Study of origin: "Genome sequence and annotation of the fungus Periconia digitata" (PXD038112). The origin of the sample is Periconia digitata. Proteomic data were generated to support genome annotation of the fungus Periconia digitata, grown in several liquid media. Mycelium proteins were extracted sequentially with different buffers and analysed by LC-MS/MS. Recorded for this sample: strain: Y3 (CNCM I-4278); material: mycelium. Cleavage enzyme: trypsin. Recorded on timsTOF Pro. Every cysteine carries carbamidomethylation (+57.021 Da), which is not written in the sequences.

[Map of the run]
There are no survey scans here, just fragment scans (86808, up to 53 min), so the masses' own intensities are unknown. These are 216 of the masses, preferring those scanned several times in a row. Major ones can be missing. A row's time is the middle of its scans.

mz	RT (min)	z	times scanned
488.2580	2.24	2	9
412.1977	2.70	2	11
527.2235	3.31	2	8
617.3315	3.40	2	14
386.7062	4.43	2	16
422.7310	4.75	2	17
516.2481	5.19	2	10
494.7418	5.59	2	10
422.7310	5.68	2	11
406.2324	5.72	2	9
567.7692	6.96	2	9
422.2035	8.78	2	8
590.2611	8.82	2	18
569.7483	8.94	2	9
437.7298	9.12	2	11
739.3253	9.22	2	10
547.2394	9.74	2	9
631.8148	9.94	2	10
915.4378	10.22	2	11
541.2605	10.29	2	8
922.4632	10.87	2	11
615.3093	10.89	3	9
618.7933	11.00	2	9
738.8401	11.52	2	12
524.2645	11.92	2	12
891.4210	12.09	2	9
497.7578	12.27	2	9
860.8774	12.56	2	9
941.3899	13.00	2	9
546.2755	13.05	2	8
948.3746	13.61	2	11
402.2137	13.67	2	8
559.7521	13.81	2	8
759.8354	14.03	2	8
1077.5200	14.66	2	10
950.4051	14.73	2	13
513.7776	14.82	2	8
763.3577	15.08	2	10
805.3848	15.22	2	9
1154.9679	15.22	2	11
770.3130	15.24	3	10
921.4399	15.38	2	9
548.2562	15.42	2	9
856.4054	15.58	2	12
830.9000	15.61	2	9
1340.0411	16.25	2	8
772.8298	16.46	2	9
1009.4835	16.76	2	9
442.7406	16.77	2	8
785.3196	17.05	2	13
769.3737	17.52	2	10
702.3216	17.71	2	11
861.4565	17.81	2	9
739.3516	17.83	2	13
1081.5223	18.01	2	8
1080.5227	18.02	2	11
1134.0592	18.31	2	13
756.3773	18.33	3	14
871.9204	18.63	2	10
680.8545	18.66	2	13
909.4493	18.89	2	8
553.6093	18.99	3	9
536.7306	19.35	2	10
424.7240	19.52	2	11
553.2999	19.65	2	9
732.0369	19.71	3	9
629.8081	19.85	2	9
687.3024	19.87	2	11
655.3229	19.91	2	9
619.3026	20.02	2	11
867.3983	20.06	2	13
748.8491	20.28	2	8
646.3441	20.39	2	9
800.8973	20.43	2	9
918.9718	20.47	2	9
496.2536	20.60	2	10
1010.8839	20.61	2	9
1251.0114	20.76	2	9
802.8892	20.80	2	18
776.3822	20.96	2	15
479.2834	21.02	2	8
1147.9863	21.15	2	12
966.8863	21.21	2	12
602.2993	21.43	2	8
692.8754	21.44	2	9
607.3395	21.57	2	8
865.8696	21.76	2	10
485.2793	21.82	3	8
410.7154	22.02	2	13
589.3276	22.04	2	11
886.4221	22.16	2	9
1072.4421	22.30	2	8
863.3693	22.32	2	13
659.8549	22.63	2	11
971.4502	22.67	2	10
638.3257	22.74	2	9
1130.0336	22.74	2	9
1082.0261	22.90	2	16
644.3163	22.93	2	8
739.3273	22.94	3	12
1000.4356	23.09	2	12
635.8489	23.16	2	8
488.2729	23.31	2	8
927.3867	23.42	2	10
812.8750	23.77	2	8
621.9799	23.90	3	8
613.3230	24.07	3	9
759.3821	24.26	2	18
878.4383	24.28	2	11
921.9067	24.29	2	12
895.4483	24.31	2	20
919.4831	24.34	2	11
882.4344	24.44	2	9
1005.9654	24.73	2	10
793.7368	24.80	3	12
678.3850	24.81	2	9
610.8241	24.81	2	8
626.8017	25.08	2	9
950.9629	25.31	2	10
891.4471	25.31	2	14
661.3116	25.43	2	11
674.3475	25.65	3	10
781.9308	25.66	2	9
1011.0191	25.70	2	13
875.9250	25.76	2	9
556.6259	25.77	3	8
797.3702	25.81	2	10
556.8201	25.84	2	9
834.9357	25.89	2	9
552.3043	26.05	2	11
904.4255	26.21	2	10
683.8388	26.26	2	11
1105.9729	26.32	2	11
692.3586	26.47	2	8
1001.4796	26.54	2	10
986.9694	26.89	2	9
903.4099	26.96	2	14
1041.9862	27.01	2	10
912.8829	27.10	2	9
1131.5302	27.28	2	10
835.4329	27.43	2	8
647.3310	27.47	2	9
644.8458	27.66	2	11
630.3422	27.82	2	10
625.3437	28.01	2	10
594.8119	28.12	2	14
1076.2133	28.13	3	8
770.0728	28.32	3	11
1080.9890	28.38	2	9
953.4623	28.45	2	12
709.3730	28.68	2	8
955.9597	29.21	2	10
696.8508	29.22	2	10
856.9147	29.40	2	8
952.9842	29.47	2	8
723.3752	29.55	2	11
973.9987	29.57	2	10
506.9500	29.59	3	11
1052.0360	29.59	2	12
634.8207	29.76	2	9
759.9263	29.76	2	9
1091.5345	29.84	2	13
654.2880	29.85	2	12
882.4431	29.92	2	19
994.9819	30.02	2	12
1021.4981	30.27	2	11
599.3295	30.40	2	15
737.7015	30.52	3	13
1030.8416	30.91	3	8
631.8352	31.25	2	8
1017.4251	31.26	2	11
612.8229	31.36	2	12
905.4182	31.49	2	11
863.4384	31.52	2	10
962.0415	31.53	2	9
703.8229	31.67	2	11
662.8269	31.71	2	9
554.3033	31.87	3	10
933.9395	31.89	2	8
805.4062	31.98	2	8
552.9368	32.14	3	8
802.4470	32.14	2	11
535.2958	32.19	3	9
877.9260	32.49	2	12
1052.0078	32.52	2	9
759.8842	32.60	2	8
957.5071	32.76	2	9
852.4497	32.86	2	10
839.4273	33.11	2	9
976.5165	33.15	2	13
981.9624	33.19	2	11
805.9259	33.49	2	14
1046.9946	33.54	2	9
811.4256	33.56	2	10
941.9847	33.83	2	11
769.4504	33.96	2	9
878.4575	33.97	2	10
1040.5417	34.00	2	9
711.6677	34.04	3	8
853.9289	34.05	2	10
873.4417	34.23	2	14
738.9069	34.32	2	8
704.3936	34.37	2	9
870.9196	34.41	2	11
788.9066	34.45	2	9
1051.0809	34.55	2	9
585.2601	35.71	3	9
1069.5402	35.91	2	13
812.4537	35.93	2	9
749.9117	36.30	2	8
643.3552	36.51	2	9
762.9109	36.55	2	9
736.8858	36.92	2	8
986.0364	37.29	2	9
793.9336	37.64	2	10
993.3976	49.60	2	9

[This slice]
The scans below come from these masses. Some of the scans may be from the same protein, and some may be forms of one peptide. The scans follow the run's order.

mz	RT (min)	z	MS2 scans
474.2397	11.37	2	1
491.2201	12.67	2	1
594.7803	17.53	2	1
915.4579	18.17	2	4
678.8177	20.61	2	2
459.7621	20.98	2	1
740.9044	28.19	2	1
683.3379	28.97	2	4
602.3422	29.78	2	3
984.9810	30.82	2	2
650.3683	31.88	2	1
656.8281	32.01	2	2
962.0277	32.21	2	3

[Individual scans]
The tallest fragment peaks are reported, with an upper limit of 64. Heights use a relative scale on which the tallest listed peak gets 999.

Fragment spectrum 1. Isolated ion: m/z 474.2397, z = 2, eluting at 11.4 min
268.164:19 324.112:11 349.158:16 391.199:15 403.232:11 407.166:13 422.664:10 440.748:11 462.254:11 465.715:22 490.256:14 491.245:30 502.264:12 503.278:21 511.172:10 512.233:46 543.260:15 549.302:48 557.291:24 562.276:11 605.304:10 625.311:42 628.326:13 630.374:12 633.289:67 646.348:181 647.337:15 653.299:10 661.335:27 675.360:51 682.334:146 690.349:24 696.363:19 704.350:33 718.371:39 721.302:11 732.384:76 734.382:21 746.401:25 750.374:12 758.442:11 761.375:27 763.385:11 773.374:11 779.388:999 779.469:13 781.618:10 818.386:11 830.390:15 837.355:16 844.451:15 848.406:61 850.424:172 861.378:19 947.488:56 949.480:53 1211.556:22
Putative peptide: PAPGIYSDK (very high)
Protein: Plasma membrane proteolipid 3 (PDIGIT_LOCUS2741, A0A9W4U6H7)
Fragment matches: y4 at 512.233, y5 at 625.311, y6 at 682.334, y7 at 779.388, y8 at 850.424, y7-H2O at 761.375, internal PGI at 268.164

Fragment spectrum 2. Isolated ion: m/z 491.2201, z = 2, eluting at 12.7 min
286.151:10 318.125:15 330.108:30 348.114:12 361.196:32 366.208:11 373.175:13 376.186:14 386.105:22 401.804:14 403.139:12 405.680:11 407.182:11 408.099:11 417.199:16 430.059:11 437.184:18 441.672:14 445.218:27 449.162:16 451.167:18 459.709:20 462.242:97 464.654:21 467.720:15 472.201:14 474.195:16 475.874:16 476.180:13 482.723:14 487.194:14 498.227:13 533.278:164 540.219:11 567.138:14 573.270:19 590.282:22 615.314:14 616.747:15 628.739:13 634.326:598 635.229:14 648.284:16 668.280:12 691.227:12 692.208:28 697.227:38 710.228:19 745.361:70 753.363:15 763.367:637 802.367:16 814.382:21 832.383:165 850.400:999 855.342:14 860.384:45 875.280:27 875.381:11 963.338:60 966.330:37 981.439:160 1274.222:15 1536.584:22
Putative peptide: MSETATWR (very high)
Protein: Altered inheritance of mitochondria protein 24, mitochondrial (PDIGIT_LOCUS8088, A0A9W4XKJ4)
Fragment matches: y2 at 361.196, y3 at 462.242, y4 at 533.278, y5 at 634.326, y6 at 763.367, y7 at 850.400, b4 at 449.162, y3-NH3 at 445.218, y6-H2O at 745.361, y7-H2O at 832.383, b3-H2O at 330.108, p at 981.439, internal SET at 318.125

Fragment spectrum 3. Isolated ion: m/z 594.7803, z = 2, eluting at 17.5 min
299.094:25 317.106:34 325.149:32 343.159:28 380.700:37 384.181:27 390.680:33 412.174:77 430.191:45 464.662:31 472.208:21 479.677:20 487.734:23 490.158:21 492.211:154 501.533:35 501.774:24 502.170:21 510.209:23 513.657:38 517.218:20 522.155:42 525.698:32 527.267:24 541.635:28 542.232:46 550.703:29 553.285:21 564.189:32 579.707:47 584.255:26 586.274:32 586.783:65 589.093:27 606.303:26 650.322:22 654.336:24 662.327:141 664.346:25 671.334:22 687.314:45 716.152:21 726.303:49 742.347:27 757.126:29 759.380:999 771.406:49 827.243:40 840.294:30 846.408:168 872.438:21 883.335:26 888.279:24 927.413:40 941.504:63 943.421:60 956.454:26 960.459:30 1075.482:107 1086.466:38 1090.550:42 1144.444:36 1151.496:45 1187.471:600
Putative peptide: LDNSPGLMADR (very high)
Protein: AAA+ ATPase domain-containing protein (PDIGIT_LOCUS9152, A0A9W4UJY3)
Fragment matches: y6 at 662.327, y7 at 759.380, y8 at 846.408, y9 at 960.459, y10 at 1075.482, b3 at 343.159, b4 at 430.191, y7-NH3 at 742.347, y9-NH3 at 943.421, b3-H2O at 325.149, p-NH3^2+ at 586.274, internal DNS at 317.106

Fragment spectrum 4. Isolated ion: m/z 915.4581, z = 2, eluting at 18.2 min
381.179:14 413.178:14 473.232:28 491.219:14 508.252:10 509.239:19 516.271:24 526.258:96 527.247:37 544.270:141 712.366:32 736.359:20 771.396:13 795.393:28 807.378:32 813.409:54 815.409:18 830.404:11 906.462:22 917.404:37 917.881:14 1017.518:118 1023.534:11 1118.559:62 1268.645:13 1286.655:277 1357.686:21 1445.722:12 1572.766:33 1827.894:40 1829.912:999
Putative peptide: GLSQSAPATPIASTGSEGAK (high)
Protein: Altered inheritance of mitochondria protein 24, mitochondrial (PDIGIT_LOCUS8088, A0A9W4XKJ4)
Fragment matches: y8 at 736.359, y9 at 807.378, y11 at 1017.518, y12 at 1118.559, y14 at 1286.655, y15 at 1357.686, y17 at 1572.766, y18^2+ at 830.404, b5 at 473.232, b6 at 544.270, b8 at 712.366, b9 at 813.409, b11 at 1023.534, y14-H2O at 1268.645, b6-H2O at 526.258, b6-NH3 at 527.247, b9-H2O at 795.393, a6 at 516.271, p-H2O^2+ at 906.462, p at 1829.912

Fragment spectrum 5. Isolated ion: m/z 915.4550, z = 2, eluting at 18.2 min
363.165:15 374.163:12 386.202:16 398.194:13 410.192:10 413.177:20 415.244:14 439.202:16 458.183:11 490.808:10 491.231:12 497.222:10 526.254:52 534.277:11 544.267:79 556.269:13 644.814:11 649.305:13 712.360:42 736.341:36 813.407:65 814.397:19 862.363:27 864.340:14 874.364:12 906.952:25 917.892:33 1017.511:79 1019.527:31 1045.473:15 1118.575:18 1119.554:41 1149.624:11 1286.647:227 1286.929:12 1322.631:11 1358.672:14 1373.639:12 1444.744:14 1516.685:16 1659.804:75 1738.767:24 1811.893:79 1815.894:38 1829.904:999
The same precursor as scan 4 and at about the same time. Recurring here: scan 4's b6, b8, b9, y11, y12 and y14.
Putative peptide: GLSQSAPATPIASTGSEGAK (high)
Protein: Altered inheritance of mitochondria protein 24, mitochondrial (PDIGIT_LOCUS8088, A0A9W4XKJ4)
Fragment matches: y7 at 649.305, y8 at 736.341, y11 at 1017.511, y12 at 1118.575, y14 at 1286.647, y16 at 1444.744, y18 at 1659.804, b4 at 386.202, b6 at 544.267, b8 at 712.360, b9 at 813.407, b6-H2O at 526.254, b15-NH3 at 1322.631, p-NH3^2+ at 906.952, p at 1829.904, internal SQSA at 374.163

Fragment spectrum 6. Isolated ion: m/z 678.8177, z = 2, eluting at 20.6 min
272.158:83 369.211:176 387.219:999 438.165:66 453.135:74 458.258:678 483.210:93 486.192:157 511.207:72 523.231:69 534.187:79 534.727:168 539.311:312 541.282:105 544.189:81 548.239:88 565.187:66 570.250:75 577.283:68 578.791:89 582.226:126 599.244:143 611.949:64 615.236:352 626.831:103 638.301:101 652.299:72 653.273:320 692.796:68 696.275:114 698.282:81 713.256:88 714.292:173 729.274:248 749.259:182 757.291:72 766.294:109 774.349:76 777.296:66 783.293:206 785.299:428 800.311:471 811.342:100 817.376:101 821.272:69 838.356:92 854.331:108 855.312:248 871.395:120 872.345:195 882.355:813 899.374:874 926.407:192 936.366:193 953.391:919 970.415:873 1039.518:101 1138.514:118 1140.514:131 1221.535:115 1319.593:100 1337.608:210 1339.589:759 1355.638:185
Putative peptide: NADANENAVAPATV (very high)
Protein: Plasma membrane proteolipid 3 (PDIGIT_LOCUS2741, A0A9W4U6H7)
Fragment matches: y4 at 387.219, y5 at 458.258, b5 at 486.192, b6 at 615.236, b7 at 729.274, b8 at 800.311, b9 at 899.374, b10 at 970.415, b12 at 1138.514, y3-H2O at 272.158, y4-H2O at 369.211, y6-H2O at 539.311, b8-NH3 at 783.293, b9-NH3 at 882.355, b10-NH3 at 953.391, b13-H2O at 1221.535

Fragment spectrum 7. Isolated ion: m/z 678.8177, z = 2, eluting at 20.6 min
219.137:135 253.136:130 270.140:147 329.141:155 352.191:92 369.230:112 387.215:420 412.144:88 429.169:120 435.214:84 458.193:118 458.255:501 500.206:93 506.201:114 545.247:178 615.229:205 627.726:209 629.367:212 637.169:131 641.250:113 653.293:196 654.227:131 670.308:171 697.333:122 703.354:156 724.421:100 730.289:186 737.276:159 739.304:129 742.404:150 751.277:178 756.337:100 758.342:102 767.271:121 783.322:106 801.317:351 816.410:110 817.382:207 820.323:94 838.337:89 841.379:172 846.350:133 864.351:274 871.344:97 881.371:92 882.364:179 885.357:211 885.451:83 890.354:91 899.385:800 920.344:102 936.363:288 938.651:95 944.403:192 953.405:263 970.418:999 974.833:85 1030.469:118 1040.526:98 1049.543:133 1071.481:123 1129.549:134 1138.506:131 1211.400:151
Same precursor as scan 6 and at about the same time. Shared peaks include that scan's b6, b9, b10, b12, y4 and y5.
Putative peptide: NADANENAVAPATV (high)
Protein: Plasma membrane proteolipid 3 (PDIGIT_LOCUS2741, A0A9W4U6H7)
Fragment matches: y2 at 219.137, y4 at 387.215, y5 at 458.255, y8 at 742.404, b6 at 615.229, b9 at 899.385, b10 at 970.418, b12 at 1138.506, b9-H2O at 881.371, b9-NH3 at 882.364, b10-NH3 at 953.405, p-NH3^2+ at 670.308, internal ANEN at 429.169

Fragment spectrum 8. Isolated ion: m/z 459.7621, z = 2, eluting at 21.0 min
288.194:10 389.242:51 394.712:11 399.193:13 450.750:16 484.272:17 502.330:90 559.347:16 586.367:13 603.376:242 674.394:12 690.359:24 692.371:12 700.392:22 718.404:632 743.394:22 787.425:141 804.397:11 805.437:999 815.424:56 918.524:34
Putative peptide: LSDTLTLR (very high)
Protein: Altered inheritance of mitochondria protein 24, mitochondrial (PDIGIT_LOCUS8088, A0A9W4XKJ4)
Fragment matches: y4 at 502.330, y5 at 603.376, y6 at 718.404, y7 at 805.437, y5-NH3 at 586.367, y6-H2O at 700.392, y7-H2O at 787.425, y7-NH3^2+ at 394.712, b4-H2O at 399.193, p at 918.524

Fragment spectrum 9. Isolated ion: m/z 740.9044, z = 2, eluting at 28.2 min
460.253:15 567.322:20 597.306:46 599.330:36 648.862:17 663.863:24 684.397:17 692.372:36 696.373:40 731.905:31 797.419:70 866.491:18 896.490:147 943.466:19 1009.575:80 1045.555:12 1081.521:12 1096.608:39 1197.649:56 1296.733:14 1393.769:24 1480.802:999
Putative peptide: SPVTSIVTVHLDGR (very high)
Protein: Altered inheritance of mitochondria protein 24, mitochondrial (PDIGIT_LOCUS8088, A0A9W4XKJ4)
Fragment matches: y4 at 460.253, y5 at 597.306, y6 at 696.373, y7 at 797.419, y8 at 896.490, y9 at 1009.575, y10 at 1096.608, y11 at 1197.649, y11^2+ at 599.330, y12 at 1296.733, y12^2+ at 648.862, y13 at 1393.769, b7 at 684.397, b9-H2O at 866.491, p-H2O^2+ at 731.905, p at 1480.802

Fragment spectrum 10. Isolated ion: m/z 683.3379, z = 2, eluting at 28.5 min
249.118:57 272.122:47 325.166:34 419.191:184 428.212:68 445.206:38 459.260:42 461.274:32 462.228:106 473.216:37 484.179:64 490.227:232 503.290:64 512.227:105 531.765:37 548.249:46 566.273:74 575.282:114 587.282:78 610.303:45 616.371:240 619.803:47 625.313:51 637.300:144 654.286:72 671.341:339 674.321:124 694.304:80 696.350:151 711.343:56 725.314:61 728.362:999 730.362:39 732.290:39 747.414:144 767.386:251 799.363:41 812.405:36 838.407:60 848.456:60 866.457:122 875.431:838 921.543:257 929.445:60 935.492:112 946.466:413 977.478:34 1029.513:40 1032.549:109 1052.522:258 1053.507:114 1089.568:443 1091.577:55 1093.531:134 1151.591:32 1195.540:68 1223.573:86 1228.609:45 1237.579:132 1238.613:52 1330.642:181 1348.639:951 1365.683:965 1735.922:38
Putative peptide: FEGPSTMLIQSR (high)
Protein: Altered inheritance of mitochondria protein 24, mitochondrial (PDIGIT_LOCUS8088, A0A9W4XKJ4)
Fragment matches: y4 at 503.290, y5 at 616.371, y6 at 747.414, y7 at 848.456, y8 at 935.492, y9 at 1032.549, y10 at 1089.568, b7-H2O at 732.290, a2 at 249.118, p at 1365.683
Apparently also in the isolation window: QWGEVAAIYSDK, 2+, precursor 683.83. Ions: y5 at 625.313, y6 at 696.350, y7 at 767.386, y8 at 866.457, y10 at 1052.522

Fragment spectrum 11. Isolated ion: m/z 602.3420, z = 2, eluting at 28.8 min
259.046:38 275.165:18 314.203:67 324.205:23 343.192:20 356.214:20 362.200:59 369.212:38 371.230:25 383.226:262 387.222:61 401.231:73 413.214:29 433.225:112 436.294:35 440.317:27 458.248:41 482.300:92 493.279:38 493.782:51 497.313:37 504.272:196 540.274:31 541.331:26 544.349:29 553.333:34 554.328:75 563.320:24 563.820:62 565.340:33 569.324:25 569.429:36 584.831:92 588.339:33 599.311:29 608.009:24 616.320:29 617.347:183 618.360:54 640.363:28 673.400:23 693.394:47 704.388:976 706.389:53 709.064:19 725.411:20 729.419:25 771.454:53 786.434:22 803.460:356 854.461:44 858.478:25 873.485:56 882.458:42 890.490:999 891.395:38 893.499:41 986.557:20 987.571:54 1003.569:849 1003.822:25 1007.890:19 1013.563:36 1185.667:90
Putative peptide: SLLSVSLAASQK (very high)
Protein: Altered inheritance of mitochondria protein 24, mitochondrial (PDIGIT_LOCUS8088, A0A9W4XKJ4)
Fragment matches: y2 at 275.165, y3 at 362.200, y5 at 504.272, y7 at 704.388, y8 at 803.460, y9 at 890.490, y10 at 1003.569, b3 at 314.203, b4 at 401.231, b8 at 771.454, y8-NH3 at 786.434, y10-H2O^2+ at 493.279, b4-H2O at 383.226, b6-H2O at 569.324, internal SLAA at 343.192, internal LSVS at 387.222

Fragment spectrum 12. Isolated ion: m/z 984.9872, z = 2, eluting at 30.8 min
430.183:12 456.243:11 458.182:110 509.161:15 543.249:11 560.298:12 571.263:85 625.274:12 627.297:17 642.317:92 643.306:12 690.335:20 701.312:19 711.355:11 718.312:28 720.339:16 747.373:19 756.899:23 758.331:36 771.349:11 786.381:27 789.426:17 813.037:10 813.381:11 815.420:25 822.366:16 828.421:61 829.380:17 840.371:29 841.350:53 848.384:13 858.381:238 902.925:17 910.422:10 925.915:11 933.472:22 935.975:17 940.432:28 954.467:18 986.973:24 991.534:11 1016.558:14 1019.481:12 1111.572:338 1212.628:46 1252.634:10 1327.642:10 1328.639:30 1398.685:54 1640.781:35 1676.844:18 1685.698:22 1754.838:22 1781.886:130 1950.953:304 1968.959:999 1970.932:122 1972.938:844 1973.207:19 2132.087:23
Putative peptide: DVNEIADTPPGAVEDAVTR (high)
Protein: Altered inheritance of mitochondria protein 24, mitochondrial (PDIGIT_LOCUS8088, A0A9W4XKJ4)
Fragment matches: y6 at 690.335, y11 at 1111.572, y12 at 1212.628, y13 at 1327.642, y14 at 1398.685, y16 at 1640.781, y17 at 1754.838, b4 at 458.182, b5 at 571.263, b6 at 642.317, b8 at 858.381, y15-H2O^2+ at 747.373, b6-NH3 at 625.274, b8-H2O at 840.371, b8-NH3 at 841.350, internal VNEI at 456.243

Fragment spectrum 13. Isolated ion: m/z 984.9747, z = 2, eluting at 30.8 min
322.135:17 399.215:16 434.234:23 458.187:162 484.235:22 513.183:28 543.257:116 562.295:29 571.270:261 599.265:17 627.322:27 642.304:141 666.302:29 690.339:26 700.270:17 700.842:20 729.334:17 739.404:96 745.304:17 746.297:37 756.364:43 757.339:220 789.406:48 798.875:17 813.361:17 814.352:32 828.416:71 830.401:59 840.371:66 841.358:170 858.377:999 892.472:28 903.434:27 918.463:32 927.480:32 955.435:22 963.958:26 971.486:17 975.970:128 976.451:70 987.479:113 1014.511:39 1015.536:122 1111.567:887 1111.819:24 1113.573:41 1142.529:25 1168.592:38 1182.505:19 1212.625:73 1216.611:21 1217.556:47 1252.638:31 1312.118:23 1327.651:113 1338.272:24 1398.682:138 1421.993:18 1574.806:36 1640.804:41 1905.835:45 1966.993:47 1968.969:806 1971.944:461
The same precursor as scan 12 and at about the same time. Shared peaks include scan 12's b6, b8, y6, y11, y12, y13, y14 and y16.
Putative peptide: DVNEIADTPPGAVEDAVTR (very high)
Protein: Altered inheritance of mitochondria protein 24, mitochondrial (PDIGIT_LOCUS8088, A0A9W4XKJ4)
Fragment matches: y6 at 690.339, y7 at 789.406, y10 at 1014.511, y11 at 1111.567, y12 at 1212.625, y13 at 1327.651, y14 at 1398.682, y16 at 1640.804, b4 at 458.187, b5 at 571.270, b6 at 642.304, b7 at 757.339, b8 at 858.377, b9 at 955.435, y18-H2O^2+ at 918.463, b8-H2O at 840.371, b8-NH3 at 841.358, a7 at 729.334, p-H2O^2+ at 975.970, p-NH3^2+ at 976.451

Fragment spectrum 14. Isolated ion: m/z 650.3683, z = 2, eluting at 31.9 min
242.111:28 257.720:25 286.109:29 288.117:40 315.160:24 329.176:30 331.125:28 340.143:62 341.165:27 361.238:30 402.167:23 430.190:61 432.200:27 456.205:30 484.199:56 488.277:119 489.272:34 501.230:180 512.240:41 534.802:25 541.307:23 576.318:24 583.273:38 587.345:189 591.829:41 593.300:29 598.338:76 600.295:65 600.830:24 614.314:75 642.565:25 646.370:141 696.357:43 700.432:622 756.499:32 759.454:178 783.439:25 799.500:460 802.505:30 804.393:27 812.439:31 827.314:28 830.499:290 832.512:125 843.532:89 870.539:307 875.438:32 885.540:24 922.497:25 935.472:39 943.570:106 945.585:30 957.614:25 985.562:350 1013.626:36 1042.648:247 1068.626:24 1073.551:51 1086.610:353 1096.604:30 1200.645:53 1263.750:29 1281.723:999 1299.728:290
Putative peptide: VNTDAVLVEALR (very high)
Protein: AAA+ ATPase domain-containing protein (PDIGIT_LOCUS9152, A0A9W4UJY3)
Fragment matches: y4 at 488.277, y5 at 587.345, y6 at 700.432, y7 at 799.500, y8 at 870.539, y9 at 985.562, y10 at 1086.610, y11 at 1200.645, y11^2+ at 600.830, b3 at 315.160, b4 at 430.190, b5 at 501.230, b6 at 600.295, b8 at 812.439, y10-H2O^2+ at 534.802, y11-H2O^2+ at 591.829, b5-NH3 at 484.199, b6-NH3 at 583.273, b7-NH3 at 696.357, internal TDA at 288.117, internal NTD at 331.125

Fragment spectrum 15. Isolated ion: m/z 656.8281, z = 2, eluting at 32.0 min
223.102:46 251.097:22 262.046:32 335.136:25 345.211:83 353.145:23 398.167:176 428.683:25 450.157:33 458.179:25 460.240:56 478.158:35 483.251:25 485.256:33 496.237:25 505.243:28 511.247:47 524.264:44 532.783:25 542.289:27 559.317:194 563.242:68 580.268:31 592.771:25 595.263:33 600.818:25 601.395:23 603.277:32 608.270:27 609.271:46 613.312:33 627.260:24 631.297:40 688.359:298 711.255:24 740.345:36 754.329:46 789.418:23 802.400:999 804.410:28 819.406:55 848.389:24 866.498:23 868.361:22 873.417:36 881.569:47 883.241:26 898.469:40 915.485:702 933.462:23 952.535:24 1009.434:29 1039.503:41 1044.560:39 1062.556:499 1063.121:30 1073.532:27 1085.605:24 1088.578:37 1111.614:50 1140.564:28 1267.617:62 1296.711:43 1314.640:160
Putative peptide: SYFLNEVDGLR (very high)
Protein: AAA+ ATPase domain-containing protein (PDIGIT_LOCUS9152, A0A9W4UJY3)
Fragment matches: y5 at 559.317, y6 at 688.359, y7 at 802.400, y8 at 915.485, y9 at 1062.556, y10^2+ at 613.312, b3 at 398.167, b4 at 511.247, b6 at 754.329, y5-NH3 at 542.289, b5-NH3 at 608.270

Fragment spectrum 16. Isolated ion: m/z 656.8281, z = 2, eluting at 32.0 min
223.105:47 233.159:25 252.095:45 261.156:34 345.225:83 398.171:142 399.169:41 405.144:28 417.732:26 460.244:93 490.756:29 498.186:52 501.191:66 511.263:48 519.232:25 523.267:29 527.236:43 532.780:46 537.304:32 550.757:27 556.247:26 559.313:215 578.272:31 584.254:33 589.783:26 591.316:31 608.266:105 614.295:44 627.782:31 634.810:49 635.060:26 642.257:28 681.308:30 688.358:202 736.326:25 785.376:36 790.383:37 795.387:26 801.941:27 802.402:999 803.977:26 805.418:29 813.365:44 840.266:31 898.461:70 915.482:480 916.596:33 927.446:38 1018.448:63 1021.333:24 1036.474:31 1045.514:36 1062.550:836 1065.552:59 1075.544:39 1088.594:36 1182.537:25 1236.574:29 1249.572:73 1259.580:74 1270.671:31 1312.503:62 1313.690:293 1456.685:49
Same precursor as scan 15 and at about the same time. The peaks in common include scan 15's b3, y5, y6, y7, y8 and y9.
Putative peptide: SYFLNEVDGLR (very high)
Protein: AAA+ ATPase domain-containing protein (PDIGIT_LOCUS9152, A0A9W4UJY3)
Fragment matches: y3 at 345.225, y4 at 460.244, y5 at 559.313, y6 at 688.358, y7 at 802.402, y8 at 915.482, y9 at 1062.550, b3 at 398.171, b4 at 511.263, y7-NH3 at 785.376, y8-NH3 at 898.461, y9-NH3 at 1045.514, y9-NH3^2+ at 523.267, b5-NH3 at 608.266, b6-H2O at 736.326, a2 at 223.105, internal FL at 261.156

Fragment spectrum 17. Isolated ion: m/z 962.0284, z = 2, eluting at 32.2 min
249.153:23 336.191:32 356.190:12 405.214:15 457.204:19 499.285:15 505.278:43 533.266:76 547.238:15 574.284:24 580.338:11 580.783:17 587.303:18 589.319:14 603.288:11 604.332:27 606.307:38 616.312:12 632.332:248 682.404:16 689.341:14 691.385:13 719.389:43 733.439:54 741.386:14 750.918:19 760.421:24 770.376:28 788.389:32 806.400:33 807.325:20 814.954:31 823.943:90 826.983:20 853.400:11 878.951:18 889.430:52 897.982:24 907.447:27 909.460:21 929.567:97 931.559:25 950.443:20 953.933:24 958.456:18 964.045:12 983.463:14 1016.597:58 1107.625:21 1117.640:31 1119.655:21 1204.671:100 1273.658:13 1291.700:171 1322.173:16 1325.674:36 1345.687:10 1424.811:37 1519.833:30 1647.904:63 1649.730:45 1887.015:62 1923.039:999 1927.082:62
Putative peptide: LYQQVSSTSPVTALISTK (very high)
Protein: Altered inheritance of mitochondria protein 24, mitochondrial (PDIGIT_LOCUS8088, A0A9W4XKJ4)
Fragment matches: y7 at 733.439, y9 at 929.567, y10 at 1016.597, y11 at 1117.640, y12 at 1204.671, y13 at 1291.700, y16^2+ at 823.943, b3 at 405.214, b4 at 533.266, b5 at 632.332, b7 at 806.400, b8 at 907.447, y15-H2O^2+ at 750.918, y16-H2O^2+ at 814.954, b7-H2O at 788.389, b8-H2O at 889.430, b12-H2O at 1273.658, p at 1923.039, internal QQV at 356.190

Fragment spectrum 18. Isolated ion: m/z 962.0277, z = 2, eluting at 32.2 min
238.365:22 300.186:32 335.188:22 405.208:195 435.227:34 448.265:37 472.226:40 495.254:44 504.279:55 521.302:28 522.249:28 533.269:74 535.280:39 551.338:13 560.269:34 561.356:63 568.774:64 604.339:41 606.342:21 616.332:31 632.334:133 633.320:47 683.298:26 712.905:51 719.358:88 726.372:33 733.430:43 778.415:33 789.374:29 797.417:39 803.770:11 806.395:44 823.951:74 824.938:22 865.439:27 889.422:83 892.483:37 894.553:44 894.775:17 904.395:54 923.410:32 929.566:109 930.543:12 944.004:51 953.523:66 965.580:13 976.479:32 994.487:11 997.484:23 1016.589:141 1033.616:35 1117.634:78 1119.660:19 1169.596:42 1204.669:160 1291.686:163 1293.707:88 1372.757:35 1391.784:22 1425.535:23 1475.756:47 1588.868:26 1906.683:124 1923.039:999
Same precursor as scan 17 and at about the same time. The peaks in common include scan 17's b7, y7, y9, y10, y11, y12, y13 and y16^2+.
Putative peptide: LYQQVSSTSPVTALISTK (very high)
Protein: Altered inheritance of mitochondria protein 24, mitochondrial (PDIGIT_LOCUS8088, A0A9W4XKJ4)
Fragment matches: y3 at 335.188, y4 at 448.265, y5 at 561.356, y7 at 733.430, y9 at 929.566, y10 at 1016.589, y11 at 1117.634, y12 at 1204.669, y13 at 1291.686, y16^2+ at 823.951, b3 at 405.208, b4 at 533.269, b5 at 632.334, b6 at 719.358, b7 at 806.395, b9 at 994.487, b14 at 1475.756, b15 at 1588.868, y14-H2O at 1372.757, b7-NH3 at 789.374, b8-H2O at 889.422, b9-H2O at 976.479, a5 at 604.339, p-NH3^2+ at 953.523

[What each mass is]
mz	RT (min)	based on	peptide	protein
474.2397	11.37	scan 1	PAPGIYSDK	Plasma membrane proteolipid 3 (A0A9W4U6H7)
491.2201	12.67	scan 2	MSETATWR	Altered inheritance of mitochondria protein 24, mitochondrial (A0A9W4XKJ4)
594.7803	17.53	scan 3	LDNSPGLMADR	AAA+ ATPase domain-containing protein (A0A9W4UJY3)
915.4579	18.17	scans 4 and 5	GLSQSAPATPIASTGSEGAK	Altered inheritance of mitochondria protein 24, mitochondrial (A0A9W4XKJ4)
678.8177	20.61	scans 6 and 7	NADANENAVAPATV	Plasma membrane proteolipid 3 (A0A9W4U6H7)
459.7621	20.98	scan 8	LSDTLTLR	Altered inheritance of mitochondria protein 24, mitochondrial (A0A9W4XKJ4)
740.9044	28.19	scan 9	SPVTSIVTVHLDGR	Altered inheritance of mitochondria protein 24, mitochondrial (A0A9W4XKJ4)
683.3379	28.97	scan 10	FEGPSTMLIQSR	Altered inheritance of mitochondria protein 24, mitochondrial (A0A9W4XKJ4)
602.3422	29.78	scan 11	SLLSVSLAASQK	Altered inheritance of mitochondria protein 24, mitochondrial (A0A9W4XKJ4)
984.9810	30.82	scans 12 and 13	DVNEIADTPPGAVEDAVTR	Altered inheritance of mitochondria protein 24, mitochondrial (A0A9W4XKJ4)
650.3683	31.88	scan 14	VNTDAVLVEALR	AAA+ ATPase domain-containing protein (A0A9W4UJY3)
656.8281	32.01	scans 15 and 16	SYFLNEVDGLR	AAA+ ATPase domain-containing protein (A0A9W4UJY3)
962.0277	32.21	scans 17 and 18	LYQQVSSTSPVTALISTK	Altered inheritance of mitochondria protein 24, mitochondrial (A0A9W4XKJ4)

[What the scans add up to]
- Scans 1, 6 and 7: 2 peptides of Plasma membrane proteolipid 3 (PDIGIT_LOCUS2741, A0A9W4U6H7). These scans cover residues 72-80 and 94-107 of its 107 residues.
- Scans 2, 4, 5, 8, 9, 10, 11, 12, 13, 17 and 18: 8 peptides of Altered inheritance of mitochondria protein 24, mitochondrial (PDIGIT_LOCUS8088, A0A9W4XKJ4). These scans cover residues 64-75, 113-144, 257-264, 290-301, 305-331 and 339-358 of its 375 residues.
- Scans 3, 14, 15 and 16: 3 peptides of AAA+ ATPase domain-containing protein (PDIGIT_LOCUS9152, A0A9W4UJY3). These scans cover residues 30-41, 98-108 and 314-324 of its 622 residues.